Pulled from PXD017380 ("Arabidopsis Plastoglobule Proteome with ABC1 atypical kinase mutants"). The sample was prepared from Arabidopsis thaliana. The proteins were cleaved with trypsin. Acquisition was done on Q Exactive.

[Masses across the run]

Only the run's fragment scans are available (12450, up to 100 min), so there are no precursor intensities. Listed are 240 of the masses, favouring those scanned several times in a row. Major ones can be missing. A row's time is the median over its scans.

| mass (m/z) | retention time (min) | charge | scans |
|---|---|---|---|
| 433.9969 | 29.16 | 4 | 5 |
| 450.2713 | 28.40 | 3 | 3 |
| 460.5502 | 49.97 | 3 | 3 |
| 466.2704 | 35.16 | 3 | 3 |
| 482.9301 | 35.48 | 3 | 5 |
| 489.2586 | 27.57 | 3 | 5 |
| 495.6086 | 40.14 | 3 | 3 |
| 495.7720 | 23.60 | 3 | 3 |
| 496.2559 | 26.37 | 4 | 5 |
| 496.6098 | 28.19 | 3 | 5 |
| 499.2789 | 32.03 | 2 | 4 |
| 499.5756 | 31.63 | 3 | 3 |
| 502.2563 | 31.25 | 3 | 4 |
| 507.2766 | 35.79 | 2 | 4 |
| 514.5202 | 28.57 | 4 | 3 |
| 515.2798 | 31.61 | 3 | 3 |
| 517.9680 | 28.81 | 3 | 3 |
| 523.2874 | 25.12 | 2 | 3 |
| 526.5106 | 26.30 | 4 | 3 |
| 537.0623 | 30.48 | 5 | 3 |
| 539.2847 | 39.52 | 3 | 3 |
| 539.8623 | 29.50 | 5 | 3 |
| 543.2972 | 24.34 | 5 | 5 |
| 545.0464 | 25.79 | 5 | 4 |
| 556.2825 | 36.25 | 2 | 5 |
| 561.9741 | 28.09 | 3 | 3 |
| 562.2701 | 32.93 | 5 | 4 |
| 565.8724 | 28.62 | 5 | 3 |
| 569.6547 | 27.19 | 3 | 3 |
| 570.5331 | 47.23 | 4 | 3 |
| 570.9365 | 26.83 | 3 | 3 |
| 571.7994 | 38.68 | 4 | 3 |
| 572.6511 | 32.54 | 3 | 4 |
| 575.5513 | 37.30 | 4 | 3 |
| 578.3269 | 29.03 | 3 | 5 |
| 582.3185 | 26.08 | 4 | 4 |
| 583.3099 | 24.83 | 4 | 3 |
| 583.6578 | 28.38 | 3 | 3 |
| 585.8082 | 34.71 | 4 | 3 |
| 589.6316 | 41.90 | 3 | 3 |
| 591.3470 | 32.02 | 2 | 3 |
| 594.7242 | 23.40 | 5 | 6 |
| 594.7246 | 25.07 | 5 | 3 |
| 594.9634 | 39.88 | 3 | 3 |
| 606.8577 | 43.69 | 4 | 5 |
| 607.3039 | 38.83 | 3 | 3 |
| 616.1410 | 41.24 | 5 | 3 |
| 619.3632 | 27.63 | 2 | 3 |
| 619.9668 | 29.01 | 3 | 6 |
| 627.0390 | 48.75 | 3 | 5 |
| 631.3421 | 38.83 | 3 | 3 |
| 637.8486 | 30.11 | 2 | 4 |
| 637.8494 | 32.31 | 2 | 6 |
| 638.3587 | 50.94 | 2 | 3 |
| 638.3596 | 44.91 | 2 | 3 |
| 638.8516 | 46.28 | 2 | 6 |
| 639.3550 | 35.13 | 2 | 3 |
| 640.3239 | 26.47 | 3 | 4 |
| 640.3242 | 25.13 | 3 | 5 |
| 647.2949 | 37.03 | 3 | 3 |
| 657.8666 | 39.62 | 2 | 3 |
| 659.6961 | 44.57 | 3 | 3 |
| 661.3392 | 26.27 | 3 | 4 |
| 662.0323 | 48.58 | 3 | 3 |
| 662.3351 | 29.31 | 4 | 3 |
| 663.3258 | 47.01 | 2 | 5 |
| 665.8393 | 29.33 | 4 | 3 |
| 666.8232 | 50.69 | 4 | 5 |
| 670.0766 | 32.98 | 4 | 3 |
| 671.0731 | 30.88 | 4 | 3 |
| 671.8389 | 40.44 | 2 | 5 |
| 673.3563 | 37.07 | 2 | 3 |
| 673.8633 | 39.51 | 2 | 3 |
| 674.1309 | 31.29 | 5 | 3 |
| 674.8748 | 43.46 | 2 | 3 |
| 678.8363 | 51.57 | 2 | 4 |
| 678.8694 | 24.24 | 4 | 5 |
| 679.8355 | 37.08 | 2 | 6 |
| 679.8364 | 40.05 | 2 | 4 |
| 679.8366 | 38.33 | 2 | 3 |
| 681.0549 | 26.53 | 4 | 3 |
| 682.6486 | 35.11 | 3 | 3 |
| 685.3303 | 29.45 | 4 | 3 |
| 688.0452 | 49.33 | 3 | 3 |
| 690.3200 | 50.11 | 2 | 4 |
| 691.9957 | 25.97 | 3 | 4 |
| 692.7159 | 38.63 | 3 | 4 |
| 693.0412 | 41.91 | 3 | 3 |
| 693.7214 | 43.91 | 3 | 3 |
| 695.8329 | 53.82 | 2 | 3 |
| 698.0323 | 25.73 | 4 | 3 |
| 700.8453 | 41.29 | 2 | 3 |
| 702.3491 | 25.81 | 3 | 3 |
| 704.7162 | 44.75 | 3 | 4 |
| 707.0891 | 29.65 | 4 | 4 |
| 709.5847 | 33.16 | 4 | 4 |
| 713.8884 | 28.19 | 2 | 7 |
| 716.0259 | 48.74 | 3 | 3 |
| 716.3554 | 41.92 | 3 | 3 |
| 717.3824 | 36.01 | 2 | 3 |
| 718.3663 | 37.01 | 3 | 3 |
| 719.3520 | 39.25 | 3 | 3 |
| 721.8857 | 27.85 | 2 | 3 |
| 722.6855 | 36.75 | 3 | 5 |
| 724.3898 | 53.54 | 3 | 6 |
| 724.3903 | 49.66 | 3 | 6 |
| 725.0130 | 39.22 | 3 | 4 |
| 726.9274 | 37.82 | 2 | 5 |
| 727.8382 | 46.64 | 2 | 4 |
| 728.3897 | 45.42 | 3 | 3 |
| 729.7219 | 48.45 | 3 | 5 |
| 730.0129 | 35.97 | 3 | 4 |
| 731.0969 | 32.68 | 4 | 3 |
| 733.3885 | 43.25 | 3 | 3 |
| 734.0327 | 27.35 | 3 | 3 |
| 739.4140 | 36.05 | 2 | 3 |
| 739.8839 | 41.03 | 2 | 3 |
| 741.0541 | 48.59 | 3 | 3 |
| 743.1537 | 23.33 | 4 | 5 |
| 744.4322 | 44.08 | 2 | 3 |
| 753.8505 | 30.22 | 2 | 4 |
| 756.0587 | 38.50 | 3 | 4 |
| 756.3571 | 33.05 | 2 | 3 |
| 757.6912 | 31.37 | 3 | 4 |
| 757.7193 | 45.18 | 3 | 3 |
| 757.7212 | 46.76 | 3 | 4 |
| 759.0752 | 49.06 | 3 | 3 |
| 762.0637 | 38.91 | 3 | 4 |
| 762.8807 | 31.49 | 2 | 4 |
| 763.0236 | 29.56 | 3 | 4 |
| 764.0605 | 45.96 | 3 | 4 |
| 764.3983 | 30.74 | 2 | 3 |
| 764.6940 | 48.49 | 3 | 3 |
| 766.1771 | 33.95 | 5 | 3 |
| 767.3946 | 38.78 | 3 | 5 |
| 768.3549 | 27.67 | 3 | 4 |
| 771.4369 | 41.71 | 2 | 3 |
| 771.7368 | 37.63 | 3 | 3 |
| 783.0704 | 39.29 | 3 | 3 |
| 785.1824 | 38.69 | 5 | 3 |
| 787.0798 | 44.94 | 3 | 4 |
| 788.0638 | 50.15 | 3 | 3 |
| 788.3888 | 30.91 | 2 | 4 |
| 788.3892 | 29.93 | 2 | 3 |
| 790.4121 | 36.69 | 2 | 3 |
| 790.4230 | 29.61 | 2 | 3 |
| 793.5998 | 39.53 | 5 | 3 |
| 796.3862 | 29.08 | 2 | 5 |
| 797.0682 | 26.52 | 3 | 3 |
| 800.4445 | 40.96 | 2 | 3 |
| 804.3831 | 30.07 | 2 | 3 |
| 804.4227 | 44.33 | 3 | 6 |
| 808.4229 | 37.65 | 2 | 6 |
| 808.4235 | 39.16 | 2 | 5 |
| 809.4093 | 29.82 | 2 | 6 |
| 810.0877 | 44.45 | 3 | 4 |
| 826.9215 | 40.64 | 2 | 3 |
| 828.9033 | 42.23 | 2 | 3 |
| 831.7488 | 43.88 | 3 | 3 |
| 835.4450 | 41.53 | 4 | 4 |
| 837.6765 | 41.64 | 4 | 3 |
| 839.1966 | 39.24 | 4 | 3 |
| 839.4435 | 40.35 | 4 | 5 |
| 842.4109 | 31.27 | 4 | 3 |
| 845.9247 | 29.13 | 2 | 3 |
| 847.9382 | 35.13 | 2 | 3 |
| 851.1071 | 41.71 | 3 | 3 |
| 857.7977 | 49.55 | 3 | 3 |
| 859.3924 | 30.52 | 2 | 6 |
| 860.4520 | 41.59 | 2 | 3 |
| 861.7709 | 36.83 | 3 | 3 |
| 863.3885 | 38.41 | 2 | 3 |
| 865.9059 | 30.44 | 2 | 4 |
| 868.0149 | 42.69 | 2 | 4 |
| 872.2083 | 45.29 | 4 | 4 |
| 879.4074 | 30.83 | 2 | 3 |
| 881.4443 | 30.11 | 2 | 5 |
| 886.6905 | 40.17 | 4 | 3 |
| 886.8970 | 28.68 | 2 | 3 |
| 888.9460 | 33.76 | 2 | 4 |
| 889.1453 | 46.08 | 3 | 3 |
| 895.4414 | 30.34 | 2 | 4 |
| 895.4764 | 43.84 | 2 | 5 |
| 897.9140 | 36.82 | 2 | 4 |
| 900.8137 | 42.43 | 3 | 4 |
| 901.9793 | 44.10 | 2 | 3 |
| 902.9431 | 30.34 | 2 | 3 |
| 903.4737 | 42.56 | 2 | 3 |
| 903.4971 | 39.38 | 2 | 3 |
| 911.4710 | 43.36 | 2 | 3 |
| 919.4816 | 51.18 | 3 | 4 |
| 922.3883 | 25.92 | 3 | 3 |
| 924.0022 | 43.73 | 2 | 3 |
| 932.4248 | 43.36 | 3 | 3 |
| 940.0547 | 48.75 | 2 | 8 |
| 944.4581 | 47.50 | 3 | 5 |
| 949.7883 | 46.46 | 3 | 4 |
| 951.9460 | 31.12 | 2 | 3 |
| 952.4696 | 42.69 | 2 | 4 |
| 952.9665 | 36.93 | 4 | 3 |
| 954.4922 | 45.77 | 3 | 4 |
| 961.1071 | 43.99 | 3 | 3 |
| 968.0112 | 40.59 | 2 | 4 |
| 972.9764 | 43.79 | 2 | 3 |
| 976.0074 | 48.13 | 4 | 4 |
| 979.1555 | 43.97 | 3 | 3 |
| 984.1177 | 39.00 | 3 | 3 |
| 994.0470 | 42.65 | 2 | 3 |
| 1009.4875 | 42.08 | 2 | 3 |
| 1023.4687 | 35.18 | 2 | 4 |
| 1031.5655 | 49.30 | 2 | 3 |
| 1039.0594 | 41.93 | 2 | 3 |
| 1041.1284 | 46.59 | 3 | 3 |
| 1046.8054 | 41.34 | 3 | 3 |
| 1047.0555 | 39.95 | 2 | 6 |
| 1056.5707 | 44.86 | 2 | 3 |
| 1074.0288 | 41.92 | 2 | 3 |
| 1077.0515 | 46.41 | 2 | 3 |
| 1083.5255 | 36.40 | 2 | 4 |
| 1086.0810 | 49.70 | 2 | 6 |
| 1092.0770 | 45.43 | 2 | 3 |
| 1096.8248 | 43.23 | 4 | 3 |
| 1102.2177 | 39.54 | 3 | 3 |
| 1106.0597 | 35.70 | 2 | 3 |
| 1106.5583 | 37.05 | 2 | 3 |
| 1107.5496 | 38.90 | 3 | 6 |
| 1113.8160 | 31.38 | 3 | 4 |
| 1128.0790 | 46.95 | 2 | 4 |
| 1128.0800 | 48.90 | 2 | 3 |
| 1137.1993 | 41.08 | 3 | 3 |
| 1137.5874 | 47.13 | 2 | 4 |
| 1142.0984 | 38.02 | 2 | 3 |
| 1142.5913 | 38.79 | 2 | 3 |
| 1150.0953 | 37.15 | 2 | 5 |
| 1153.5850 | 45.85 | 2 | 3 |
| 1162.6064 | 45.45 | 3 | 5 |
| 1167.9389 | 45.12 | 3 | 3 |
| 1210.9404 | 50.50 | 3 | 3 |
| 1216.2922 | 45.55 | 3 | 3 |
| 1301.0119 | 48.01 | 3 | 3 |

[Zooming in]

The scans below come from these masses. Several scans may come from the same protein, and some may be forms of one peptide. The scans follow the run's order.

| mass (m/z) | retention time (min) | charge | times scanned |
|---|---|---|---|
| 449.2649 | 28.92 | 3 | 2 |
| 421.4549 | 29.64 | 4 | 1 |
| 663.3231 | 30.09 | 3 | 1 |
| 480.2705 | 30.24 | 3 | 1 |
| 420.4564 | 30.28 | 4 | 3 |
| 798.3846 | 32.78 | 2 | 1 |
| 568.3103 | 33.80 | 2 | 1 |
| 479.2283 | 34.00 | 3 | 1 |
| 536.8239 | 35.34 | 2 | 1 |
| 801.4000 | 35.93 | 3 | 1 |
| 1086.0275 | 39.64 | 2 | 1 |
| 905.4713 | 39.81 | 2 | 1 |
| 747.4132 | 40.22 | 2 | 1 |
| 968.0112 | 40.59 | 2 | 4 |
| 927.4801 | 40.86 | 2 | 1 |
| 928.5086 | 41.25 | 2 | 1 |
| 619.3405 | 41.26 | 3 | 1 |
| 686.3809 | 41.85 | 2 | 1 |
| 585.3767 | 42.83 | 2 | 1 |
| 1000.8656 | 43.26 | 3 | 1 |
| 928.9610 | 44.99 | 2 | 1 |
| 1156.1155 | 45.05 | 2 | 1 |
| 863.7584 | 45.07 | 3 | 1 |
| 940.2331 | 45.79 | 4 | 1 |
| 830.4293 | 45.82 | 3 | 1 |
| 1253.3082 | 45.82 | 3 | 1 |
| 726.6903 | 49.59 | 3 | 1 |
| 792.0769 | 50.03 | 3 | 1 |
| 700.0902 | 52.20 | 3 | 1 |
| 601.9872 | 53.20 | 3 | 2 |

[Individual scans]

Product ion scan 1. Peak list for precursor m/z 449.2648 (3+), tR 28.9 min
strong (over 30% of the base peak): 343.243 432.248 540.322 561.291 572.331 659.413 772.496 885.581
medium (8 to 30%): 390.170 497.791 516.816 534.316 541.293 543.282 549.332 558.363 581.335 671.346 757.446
Assignment: ALEM[Oxidation]ILTSKPVK
ID confidence: confident, 99%
Matched peaks: y6 659.413, y7 772.496, y8 885.581, y10-H2O 2+ 572.331, y10 2+ 581.335, y10-CH4SO 2+ 549.332, y5 558.363, int(LEM[Oxidation]) 390.170, y9 2+ 516.816

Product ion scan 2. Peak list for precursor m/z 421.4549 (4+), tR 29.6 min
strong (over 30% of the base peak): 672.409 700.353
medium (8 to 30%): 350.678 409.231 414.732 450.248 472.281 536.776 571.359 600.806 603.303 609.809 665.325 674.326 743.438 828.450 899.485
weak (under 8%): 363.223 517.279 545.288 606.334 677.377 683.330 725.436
Assignment: TSFEEW[Trp->Kynurenin]AKPGHFSR
ID confidence: probable, 90%
Matched peaks: y6 700.353, y6 2+ 350.678, y11 2+ 674.326, y10 2+ 609.809, y8 899.485, y7 828.450, y10-H2O 2+ 600.806, y9-NH3 2+ 536.776, y7 2+ 414.732, y5 603.303, y8 2+ 450.248, y11-H2O 2+ 665.325, y9 2+ 545.288, y6-NH3 683.330

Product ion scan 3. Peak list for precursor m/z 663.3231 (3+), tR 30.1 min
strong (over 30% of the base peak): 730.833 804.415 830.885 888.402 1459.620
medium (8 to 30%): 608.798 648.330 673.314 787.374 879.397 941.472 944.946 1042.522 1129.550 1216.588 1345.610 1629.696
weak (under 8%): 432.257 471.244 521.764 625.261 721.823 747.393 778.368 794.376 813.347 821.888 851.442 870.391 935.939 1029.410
Assignment: VLDSLDESSTHGVSEDGLK
ID confidence: confident, 99%
Matched peaks: y17 2+ 888.402, y16 2+ 830.885, y14 2+ 730.833, y8 804.415, y18 2+ 944.946, y9 941.472, y12 1216.588, y17-H2O 2+ 879.397, y15 2+ 787.374, y11 1129.550, y13 2+ 673.314, y6 648.330, y10 1042.522, y12 2+ 608.798, y14-H2O 2+ 721.823, y18-H2O 2+ 935.939, y7 747.393, y9 2+ 471.244, y16-H2O 2+ 821.888, y10 2+ 521.764, y15-H2O 2+ 778.368

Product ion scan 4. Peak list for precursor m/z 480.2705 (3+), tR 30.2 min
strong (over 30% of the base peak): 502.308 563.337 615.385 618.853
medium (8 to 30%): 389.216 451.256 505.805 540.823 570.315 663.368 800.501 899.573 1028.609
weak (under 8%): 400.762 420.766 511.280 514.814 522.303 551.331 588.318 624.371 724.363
Assignment: SPEPEVK[Carbamidomethyl]ILVDR
ID confidence: probable, 90%
Matched peaks: y9 2+ 563.337, y5 615.385, y10-H2O 2+ 618.853, y4 502.308, y6 800.501, y7 899.573, y3 389.216, y11 3+ 451.256, y8 1028.609, y8-H2O 2+ 505.805, y8 2+ 514.814, int(PEVK[Carbamidomethyl]I) 624.371

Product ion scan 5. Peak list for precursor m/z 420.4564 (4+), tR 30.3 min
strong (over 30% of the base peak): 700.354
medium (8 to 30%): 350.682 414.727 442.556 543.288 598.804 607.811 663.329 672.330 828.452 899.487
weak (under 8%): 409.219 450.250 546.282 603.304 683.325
Against scan 2, this peptide measures about 3.99 Da lighter. The peaks in common include scan 2's y5, y6, y6 2+, y7, y7 2+, y8 and y8 2+. Moved by the same mass, divided by the ion's charge: scan 2's y9 2+ to 543.288, y10 2+ to 607.811, y11 2+ to 672.330.
Assignment: TSFEEWAKPGHFSR
ID confidence: confident, 99%
Matched peaks: y6 700.354, y11 2+ 672.330, y6 2+ 350.682, y9 2+ 543.288, y8 899.487, y10 2+ 607.811, y7 828.452, y10-H2O 2+ 598.804, y7 2+ 414.727, y11-H2O 2+ 663.329, y5 603.304, y8 2+ 450.250, y3 409.219, y6-NH3 683.325, y4 546.282

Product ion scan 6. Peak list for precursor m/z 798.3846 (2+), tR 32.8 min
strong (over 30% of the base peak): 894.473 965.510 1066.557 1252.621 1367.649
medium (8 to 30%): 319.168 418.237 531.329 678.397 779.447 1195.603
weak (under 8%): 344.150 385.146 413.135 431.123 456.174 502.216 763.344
Assignment: VEDGETADTFIVSGR
ID confidence: confident, 99%
Matched peaks: y13 1367.649, y10 1066.557, y9 965.510, y8 894.473, y12 1252.621, y7 779.447, y11 1195.603, y6 678.397, y5 531.329, b3 344.150

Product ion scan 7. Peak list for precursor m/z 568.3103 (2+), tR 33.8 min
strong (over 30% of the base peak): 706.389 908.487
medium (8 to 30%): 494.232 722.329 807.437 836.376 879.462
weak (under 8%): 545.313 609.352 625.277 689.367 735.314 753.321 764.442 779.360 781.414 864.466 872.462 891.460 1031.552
Assignment: NITTPSIFSR
ID confidence: probable, 90%
Matched peaks: y8 908.487, y6 706.389, y7 807.437, y8-NH3 891.460, y6-NH3 689.367

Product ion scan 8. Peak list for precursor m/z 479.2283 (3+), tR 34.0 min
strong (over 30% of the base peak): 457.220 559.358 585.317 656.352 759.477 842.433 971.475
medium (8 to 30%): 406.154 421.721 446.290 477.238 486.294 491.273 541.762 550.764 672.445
Against scan 5, this peptide measures about 243.13 Da lighter. Moved by the same mass, divided by the ion's charge: scan 5's y6 to 457.220 (y4 here), y7 to 585.317 (y5 here), y8 to 656.352 (y6 here), y9 2+ to 421.721 (y7 2+ here), y11 2+ to 550.764 (y9 2+ here).
Assignment: TSFEEWAKPGHF
ID confidence: confident, 99%
Matched peaks: y4 457.220, y7 842.433, y6 656.352, y8 971.475, y5 585.317, y8-H2O 2+ 477.238, y9-H2O 2+ 541.762, y9 2+ 550.764, y7 2+ 421.721

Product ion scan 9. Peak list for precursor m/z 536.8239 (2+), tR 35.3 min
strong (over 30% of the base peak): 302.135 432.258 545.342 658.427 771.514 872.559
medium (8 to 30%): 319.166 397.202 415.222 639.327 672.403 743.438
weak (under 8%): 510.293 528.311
Assignment: AETLILLSGR
ID confidence: confident, 99%
Matched peaks: y6 658.427, y5 545.342, y8 872.559, y4 432.258, b3 302.135, y7 771.514, y3 319.166, b4-H2O 397.202, b4 415.222, b5 528.311, b5-H2O 510.293

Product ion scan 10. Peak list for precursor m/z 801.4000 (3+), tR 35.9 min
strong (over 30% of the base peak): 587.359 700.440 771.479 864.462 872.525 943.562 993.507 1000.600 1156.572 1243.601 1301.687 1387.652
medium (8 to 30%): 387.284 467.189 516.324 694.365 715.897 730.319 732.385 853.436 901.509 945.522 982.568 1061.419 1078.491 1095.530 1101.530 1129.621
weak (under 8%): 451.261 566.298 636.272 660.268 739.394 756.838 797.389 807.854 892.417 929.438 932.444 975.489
Assignment: VLQFHNNM[Oxidation]TGDEGATAIAEIVR
ID confidence: confident, 99%
Matched peaks: y8 872.525, y7 771.479, y6 700.440, y5 587.359, y10 1000.600, y13 1301.687, y9 943.562, y11 1129.621, y4 516.324, b9 1101.530, b13 2+ 730.319, y10-H2O 982.568, y20 2+ 1095.530, b7 853.436, b6 739.394, b15-NH3 2+ 807.854, b14-H2O 2+ 756.838

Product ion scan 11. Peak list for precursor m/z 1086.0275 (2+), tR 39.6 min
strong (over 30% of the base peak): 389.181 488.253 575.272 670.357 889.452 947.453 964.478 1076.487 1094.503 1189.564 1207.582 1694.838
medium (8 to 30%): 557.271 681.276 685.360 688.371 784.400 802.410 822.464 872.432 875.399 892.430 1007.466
Assignment: [Acetyl]-M[Oxidation]LQC[Carbamidomethyl]IFLISDSGEVMLEK
ID confidence: unlikely, 30%
Alternatives: [Acetyl]-M[Oxidation]LQC[Carbamidomethyl]IFLLSDSGEVMLEK - unlikely, 30%
These differ only by I and L, which have the same mass.
Matched peaks, taking the likeliest candidate: b7 964.478, y11-H2O 1189.564, y10-H2O 1076.487, y11 1207.582, b7-NH3 947.453, y10 1094.503, y8 892.430, y9 1007.466

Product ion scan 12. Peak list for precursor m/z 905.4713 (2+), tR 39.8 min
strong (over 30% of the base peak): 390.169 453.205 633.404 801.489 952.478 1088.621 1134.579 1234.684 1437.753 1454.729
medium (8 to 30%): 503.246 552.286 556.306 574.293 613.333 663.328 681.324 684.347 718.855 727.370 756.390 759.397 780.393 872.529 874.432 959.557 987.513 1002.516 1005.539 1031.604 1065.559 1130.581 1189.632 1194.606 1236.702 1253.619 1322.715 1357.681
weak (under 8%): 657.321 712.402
Assignment: LLEPYEIATVEVPEAH
ID confidence: confident, 99%
Matched peaks: y4 453.205, y9 952.478, y13 1454.729, int(EPY) 390.169, y10 1065.559, y12 1357.681, y6 681.324, y5 552.286, y11 1194.606, b6-H2O 727.370, y7 780.393, int(PYEIA) 574.293, y13-H2O 2+ 718.855

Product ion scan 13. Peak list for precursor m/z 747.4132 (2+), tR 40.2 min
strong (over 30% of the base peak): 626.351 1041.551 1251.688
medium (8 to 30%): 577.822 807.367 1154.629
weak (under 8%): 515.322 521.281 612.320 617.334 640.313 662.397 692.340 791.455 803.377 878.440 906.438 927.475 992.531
Assignment: EIPLPH[Oxidation]EFILNR
ID confidence: possible, 50%
Alternatives: EIPLP[Oxidation]HEFILNR - unlikely, 25%
Same sequence; the site is what is uncertain.
Matched peaks, taking the likeliest candidate: y8 1041.551, y10 2+ 626.351, y10 1251.688, y9 2+ 577.822, y9 1154.629, y8 2+ 521.281, y7-NH3 927.475, y5 662.397, y6 791.455, int(PH[Oxidation]EFI) 640.313, y4 515.322, y10-H2O 2+ 617.334

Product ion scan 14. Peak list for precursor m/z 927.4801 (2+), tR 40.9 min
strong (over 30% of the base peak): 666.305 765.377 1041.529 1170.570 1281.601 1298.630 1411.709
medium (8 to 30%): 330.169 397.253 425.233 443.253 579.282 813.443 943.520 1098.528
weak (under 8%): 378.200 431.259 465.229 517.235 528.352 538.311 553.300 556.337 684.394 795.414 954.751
Assignment: LESLLQELYVSNSSSGK
ID confidence: confident, 99%
Matched peaks: y12 1298.630, y13 1411.709, y11 1170.570, y10 1041.529, y7 666.305, y12-NH3 1281.601, y8 765.377, b3 330.169, b7 813.443, y6 579.282, b4 443.253, y4 378.200, y5 465.229, b5 556.337, b7-H2O 795.414, b6 684.394

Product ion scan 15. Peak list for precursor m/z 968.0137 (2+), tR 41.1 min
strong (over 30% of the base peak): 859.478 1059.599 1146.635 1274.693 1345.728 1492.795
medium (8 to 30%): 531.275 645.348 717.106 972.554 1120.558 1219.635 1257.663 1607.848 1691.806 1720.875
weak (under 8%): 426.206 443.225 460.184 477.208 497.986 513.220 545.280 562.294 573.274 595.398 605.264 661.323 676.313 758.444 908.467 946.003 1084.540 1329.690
Assignment: ITGGNFAQSSITINGWLR
ID confidence: confident, 99%
Matched peaks: y12 1345.728, y10 1146.635, y11 1274.693, y9 1059.599, y7 859.478, y13 1492.795, y8 972.554, y16 1720.875, y5 645.348, y11-NH3 1257.663, y6 758.444, b5-NH3 426.206, b6-NH3 573.274, b7 661.323, b5 443.225

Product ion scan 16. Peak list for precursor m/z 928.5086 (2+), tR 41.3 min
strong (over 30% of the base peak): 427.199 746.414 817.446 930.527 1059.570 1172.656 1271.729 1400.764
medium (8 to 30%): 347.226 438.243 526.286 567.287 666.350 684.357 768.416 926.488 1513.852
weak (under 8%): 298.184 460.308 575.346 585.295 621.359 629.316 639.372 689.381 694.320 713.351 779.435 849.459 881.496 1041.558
Assignment: SAPSLEVLELAGNDITVK
ID confidence: confident, 99%
Matched peaks: y11 1172.656, y13 1400.764, y12 1271.729, y10 1059.570, y7 746.414, y8 817.446, y9 930.527, y14 1513.852, int(PSLEV) 526.286, y3 347.226, b9 926.488, b7-H2O 666.350, b6-H2O 567.287, b7 684.357, b5-H2O 438.243, y10-H2O 1041.558, y4 460.308, int(PSLEVL) 639.372, y6 689.381, y16 2+ 849.459, b6 585.295, y5 575.346, b8-H2O 779.435

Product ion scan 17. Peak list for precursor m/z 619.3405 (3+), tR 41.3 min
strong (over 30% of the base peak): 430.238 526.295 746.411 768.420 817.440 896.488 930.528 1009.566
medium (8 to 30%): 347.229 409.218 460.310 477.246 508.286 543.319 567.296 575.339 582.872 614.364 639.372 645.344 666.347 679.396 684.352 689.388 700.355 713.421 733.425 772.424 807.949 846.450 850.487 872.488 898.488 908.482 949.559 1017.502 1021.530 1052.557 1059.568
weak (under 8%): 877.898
The same neutral mass as scan 16, in a different charge state and at about the same time. Recurring here: scan 16's y3, y4, y5, y6, y7, y8, y9 and y10.
Assignment: SAPSLEVLELAGNDITVK
ID confidence: confident, 99%
Matched peaks: y7 746.411, y8 817.440, y9 930.528, y6 689.388, y10 1059.568, int(PSLEVL) 639.372, b7-H2O 666.347, y3 347.229, b7 684.352, y5 575.339, b9-H2O 908.482, y4 460.310, y8 2+ 409.218

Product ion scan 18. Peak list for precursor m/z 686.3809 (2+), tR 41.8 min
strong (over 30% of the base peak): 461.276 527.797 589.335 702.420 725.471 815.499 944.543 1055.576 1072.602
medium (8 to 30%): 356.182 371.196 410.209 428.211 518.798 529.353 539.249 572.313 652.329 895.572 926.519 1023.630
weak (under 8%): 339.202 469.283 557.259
Assignment: EGIQELIQNLSK
ID confidence: confident, 99%
Matched peaks: y8 944.543, y6 702.420, y9 1072.602, y7 815.499, y9-NH3 1055.576, y5 589.335, y9-H2O 2+ 527.797, y4 461.276, b5-H2O 539.249, y5-NH3 572.313, b4-H2O 410.209, y8-H2O 926.519, b6-H2O 652.329, int(IQE) 371.196, b4 428.211, b5 557.259

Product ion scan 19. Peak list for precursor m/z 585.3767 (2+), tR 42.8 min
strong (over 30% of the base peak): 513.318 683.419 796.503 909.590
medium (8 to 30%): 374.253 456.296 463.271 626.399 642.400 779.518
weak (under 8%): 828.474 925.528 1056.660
Assignment: LFLLGIGPALR
ID confidence: confident, 99%
Matched peaks: y7 683.419, y8 796.503, y9 909.590, y5 513.318, y4 456.296, y6 626.399, y10 1056.660

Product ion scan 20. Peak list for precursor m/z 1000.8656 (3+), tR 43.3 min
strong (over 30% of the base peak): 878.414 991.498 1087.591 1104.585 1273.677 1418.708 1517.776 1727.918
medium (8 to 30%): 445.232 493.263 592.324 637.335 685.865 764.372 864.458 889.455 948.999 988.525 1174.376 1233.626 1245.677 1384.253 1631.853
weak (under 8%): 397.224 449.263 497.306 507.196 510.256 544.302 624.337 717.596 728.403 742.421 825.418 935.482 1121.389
Assignment: PTHIGPSAQVVWPIVGQEILNGDVGGGFR
ID confidence: probable, 90%
Matched peaks: y14 1418.708, y17 1727.918, b12 1273.677, b11 1087.591, y15 1517.776, y11 1104.585, y10 991.498, y9 878.414, b10 988.525, y12 1233.626, y6 592.324, y8 764.372, b24-H2O 2+ 1245.677, y17 2+ 864.458, b9 889.455, b18 2+ 948.999, b13 2+ 685.865, b12 2+ 637.335, b9 2+ 445.232, int(PIVGQE) 624.337, b11 2+ 544.302, int(WPI) 397.224

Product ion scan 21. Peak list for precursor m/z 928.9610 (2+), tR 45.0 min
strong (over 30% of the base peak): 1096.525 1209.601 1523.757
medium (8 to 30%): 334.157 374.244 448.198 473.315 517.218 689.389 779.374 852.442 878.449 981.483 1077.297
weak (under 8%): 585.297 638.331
Assignment: WFNSILDEYSEVLNK
ID confidence: confident, 99%
Matched peaks: y10 1209.601, y13 1523.757, y9 1096.525, y3 374.244, b2 334.157, y7 852.442, y8 981.483, b4-H2O 517.218, y6 689.389, y4 473.315, b3 448.198

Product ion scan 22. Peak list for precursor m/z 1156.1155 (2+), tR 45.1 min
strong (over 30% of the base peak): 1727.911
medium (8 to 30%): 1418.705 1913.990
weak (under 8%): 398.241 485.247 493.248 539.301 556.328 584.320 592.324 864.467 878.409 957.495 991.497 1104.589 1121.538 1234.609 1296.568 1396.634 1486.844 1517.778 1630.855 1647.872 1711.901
Relative to scan 20, this peptide measures about 689.36 Da lighter. Recurring here: that scan's y6, y9, y10, y11, y14, y15, y17 and y17 2+. Shifted by that mass: scan 20's b11 to 398.241 (b4 here), b12 to 584.320 (b5 here).
Assignment: AQVVWPIVGQEILNGDVGGGFR
ID confidence: probable, 90%
Matched peaks: y17 1727.911, y18 1913.990, y14 1418.705, y15 1517.778, y18 2+ 957.495, y6 592.324, b5 584.320, y16 1630.855, b4 398.241, y17 2+ 864.467, y11 1104.589, y10 991.497, y9 878.409, a5 556.328, y5 493.248

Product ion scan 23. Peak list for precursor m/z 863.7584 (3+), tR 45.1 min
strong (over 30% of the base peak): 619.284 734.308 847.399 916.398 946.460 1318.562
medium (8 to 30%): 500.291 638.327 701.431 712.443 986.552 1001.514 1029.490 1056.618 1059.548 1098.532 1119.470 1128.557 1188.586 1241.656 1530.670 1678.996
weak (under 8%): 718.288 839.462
Assignment: IVPFGVVGEDDIC[Carbamidomethyl]EIVLDSNDQR
ID confidence: probable, 90%
Matched peaks: y7 847.399, y8 946.460, y6 734.308, y5 619.284, y9 1059.548, y10 1188.586, y18-H2O 2+ 1029.490, b12 1241.656, b11 1128.557, int(PFGVV) 500.291, b7 712.443

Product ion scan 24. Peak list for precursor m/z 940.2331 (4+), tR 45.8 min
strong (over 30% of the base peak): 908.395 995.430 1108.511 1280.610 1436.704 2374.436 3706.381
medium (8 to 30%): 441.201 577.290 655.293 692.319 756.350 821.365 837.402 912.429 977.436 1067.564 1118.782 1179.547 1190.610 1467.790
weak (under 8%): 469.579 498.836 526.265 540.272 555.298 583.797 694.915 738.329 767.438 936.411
Assignment: LKPEEAVQATLSSLPDEVVDTVGVTALSSEDSVSER
ID confidence: probable, 90%
Matched peaks: y9 995.430, y14 1436.704, y10 1108.511, y8 908.395, y12 1280.610, b14 1467.790, y6 692.319, y11 1179.547, int(PDEVVD) 655.293, y9-H2O 977.436, y7 821.365, y5 577.290, b10 1067.564, int(PDEV) 441.201, b7 767.438

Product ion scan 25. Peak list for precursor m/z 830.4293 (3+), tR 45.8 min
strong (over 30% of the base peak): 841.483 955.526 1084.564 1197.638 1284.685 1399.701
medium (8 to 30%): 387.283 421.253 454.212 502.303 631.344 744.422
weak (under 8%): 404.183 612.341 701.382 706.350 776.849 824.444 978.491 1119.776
Assignment: STQSILAANGFDSLENPLEDLVR
ID confidence: confident, 99%
Matched peaks: y7 841.483, y8 955.526, y9 1084.564, y12 1399.701, y11 1284.685, y10 1197.638, y5 631.344, y4 502.303, y6 744.422, b4 404.183, b6-H2O 612.341, y18-NH3 2+ 978.491, y7-NH3 824.444, b7 701.382

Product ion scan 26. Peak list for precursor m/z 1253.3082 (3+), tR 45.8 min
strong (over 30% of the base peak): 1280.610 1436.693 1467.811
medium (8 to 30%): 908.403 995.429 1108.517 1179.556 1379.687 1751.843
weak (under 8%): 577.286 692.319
The same neutral mass as scan 24, in a different charge state and at about the same time. The peaks in common include scan 24's y5, y6, y8, y9, y10, y11, y12 and y14.
Assignment: LKPEEAVQATLSSLPDEVVDTVGVTALSSEDSVSER
ID confidence: probable, 90%
Matched peaks: y14 1436.693, y12 1280.610, b14 1467.811, y9 995.429, y11 1179.556, y10 1108.517, y13 1379.687, y17 1751.843, y8 908.403, y5 577.286, y6 692.319

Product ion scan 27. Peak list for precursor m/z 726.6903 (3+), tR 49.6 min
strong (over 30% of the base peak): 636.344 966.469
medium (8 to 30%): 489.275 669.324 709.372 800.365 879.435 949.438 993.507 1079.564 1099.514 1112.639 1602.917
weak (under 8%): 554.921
Assignment: QGDPLTGMLDALSNEFSVQR
ID confidence: probable, 90%
Matched peaks: y8 966.469, y5 636.344, y7 879.435, b11 1099.514, b7 669.324, y8-NH3 949.438, b8 800.365

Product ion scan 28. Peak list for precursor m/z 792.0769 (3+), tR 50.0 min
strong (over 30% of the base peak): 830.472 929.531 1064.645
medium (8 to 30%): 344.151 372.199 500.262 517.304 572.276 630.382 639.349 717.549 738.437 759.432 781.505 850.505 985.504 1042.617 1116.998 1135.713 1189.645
Assignment: GENVDDLLETVM[Oxidation]LVAELQELK
ID confidence: probable, 90%
Matched peaks: y7 830.472, y8 929.531, y10 1189.645, y9 1042.617, y4-NH3 500.262, y5 630.382, y6 759.432, y4 517.304

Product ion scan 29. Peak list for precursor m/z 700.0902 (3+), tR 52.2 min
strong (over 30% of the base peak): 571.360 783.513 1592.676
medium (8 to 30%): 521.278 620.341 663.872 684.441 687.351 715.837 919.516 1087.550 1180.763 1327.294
Assignment: WLPLFYVPSLVVLPLSVR
ID confidence: possible, 60%
Matched peaks: y5 571.360, y7 783.513, y6 684.441, int(PLFYV) 620.341, b7 919.516, int(PLFY) 521.278

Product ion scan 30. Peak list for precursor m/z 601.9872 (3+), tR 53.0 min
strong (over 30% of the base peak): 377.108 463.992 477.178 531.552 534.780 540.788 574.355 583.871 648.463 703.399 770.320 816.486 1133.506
Assignment: DVDM[Oxidation]VIEAVIENISLK
ID confidence: possible, 60%
Matched peaks: y7 816.486, y6 703.399, y5 574.355

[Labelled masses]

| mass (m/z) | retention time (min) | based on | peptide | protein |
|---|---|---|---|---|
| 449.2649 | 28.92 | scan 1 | ALEM[Oxidation]ILTSKPVK | MFP2 |
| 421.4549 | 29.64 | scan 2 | TSFEEW[Trp->Kynurenin]AKPGHFSR | psaA |
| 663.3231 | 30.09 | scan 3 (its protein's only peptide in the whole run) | VLDSLDESSTHGVSEDGLK | LESV (rests on one peptide) |
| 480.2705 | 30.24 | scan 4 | SPEPEVK[Carbamidomethyl]ILVDR | psaA |
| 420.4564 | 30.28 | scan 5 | TSFEEWAKPGHFSR | psaA |
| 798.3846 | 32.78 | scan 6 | VEDGETADTFIVSGR | SVR3 |
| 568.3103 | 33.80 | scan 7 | NITTPSIFSR | RANGAP1 |
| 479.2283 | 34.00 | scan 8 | TSFEEWAKPGHF | psaA |
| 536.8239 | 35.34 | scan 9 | AETLILLSGR | PES2 |
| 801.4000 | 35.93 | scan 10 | VLQFHNNM[Oxidation]TGDEGATAIAEIVR | RANGAP1 |
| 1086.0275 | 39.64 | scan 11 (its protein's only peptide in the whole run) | [Acetyl]-M[Oxidation]LQC[Carbamidomethyl]IFLISDSGEVMLEK (only a guess) | AP3M, if the peptide is right (rests on one peptide) |
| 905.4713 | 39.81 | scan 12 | LLEPYEIATVEVPEAH | SVR3 |
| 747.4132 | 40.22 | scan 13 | EIPLPH[Oxidation]EFILNR (uncertain) | psaA, if the peptide is right |
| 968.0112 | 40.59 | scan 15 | ITGGNFAQSSITINGWLR | psaA |
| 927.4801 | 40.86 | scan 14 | LESLLQELYVSNSSSGK | AT3G11560 protein (Q8H0W4) |
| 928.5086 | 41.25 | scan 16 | SAPSLEVLELAGNDITVK | RANGAP1 |
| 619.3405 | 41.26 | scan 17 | SAPSLEVLELAGNDITVK | RANGAP1 |
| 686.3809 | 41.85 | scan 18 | EGIQELIQNLSK | LETM2 |
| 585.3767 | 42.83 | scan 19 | LFLLGIGPALR | LETM2 |
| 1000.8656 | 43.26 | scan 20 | PTHIGPSAQVVWPIVGQEILNGDVGGGFR | psaA |
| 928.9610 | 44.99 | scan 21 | WFNSILDEYSEVLNK | At5g26710 |
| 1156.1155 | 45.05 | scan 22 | AQVVWPIVGQEILNGDVGGGFR | psaA |
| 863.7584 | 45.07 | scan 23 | IVPFGVVGEDDIC[Carbamidomethyl]EIVLDSNDQR | PES2 |
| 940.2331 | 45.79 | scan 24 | LKPEEAVQATLSSLPDEVVDTVGVTALSSEDSVSER | LETM2 |
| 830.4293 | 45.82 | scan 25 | STQSILAANGFDSLENPLEDLVR | AT3G11560 protein (Q8H0W4) |
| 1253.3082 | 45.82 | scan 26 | LKPEEAVQATLSSLPDEVVDTVGVTALSSEDSVSER | LETM2 |
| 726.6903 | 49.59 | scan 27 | QGDPLTGMLDALSNEFSVQR | PES2 |
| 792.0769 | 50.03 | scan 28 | GENVDDLLETVM[Oxidation]LVAELQELK | At1g17220 |
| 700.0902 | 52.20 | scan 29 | WLPLFYVPSLVVLPLSVR (uncertain) | PLGG1, if the peptide is right |
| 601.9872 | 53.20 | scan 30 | DVDM[Oxidation]VIEAVIENISLK (uncertain) | MFP2, if the peptide is right |

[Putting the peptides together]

- Scans 2, 4, 5, 8, 15, 20 and 22: 6 peptides of Photosystem I P700 chlorophyll a apoprotein A1 (psaA, P56766). These scans cover residues 5-16, 21-34, 105-133 and 629-646 of its 750 residues. Scan 13 may belong here too.
- Scans 6 and 12: 2 peptides of Putative elongation factor TypA-like SVR3, chloroplastic (SVR3, F4K410). These scans cover residues 424-438 and 473-488 of its 675 residues.
- Scans 7, 10, 16 and 17: 3 peptides of RAN GTPase-activating protein 1 (RANGAP1, Q9LE82). These scans cover residues 35-44, 269-290 and 376-393 of its 535 residues.
- Scans 9, 23 and 27: 3 peptides of Phytyl ester synthase 2, chloroplastic (PES2, Q9LW26). These scans cover residues 253-272, 326-335 and 560-582 of its 701 residues.
- Scans 14 and 25: 2 peptides of AT3G11560 protein (At3g11560, Q8H0W4). These scans cover residues 394-416 and 557-573 of its 872 residues.
- Scans 18, 19, 24 and 26: 3 peptides of Mitochondrial proton/calcium exchanger protein (LETM2, F4IBH5). These scans cover residues 156-166, 459-494 and 692-703 of its 736 residues.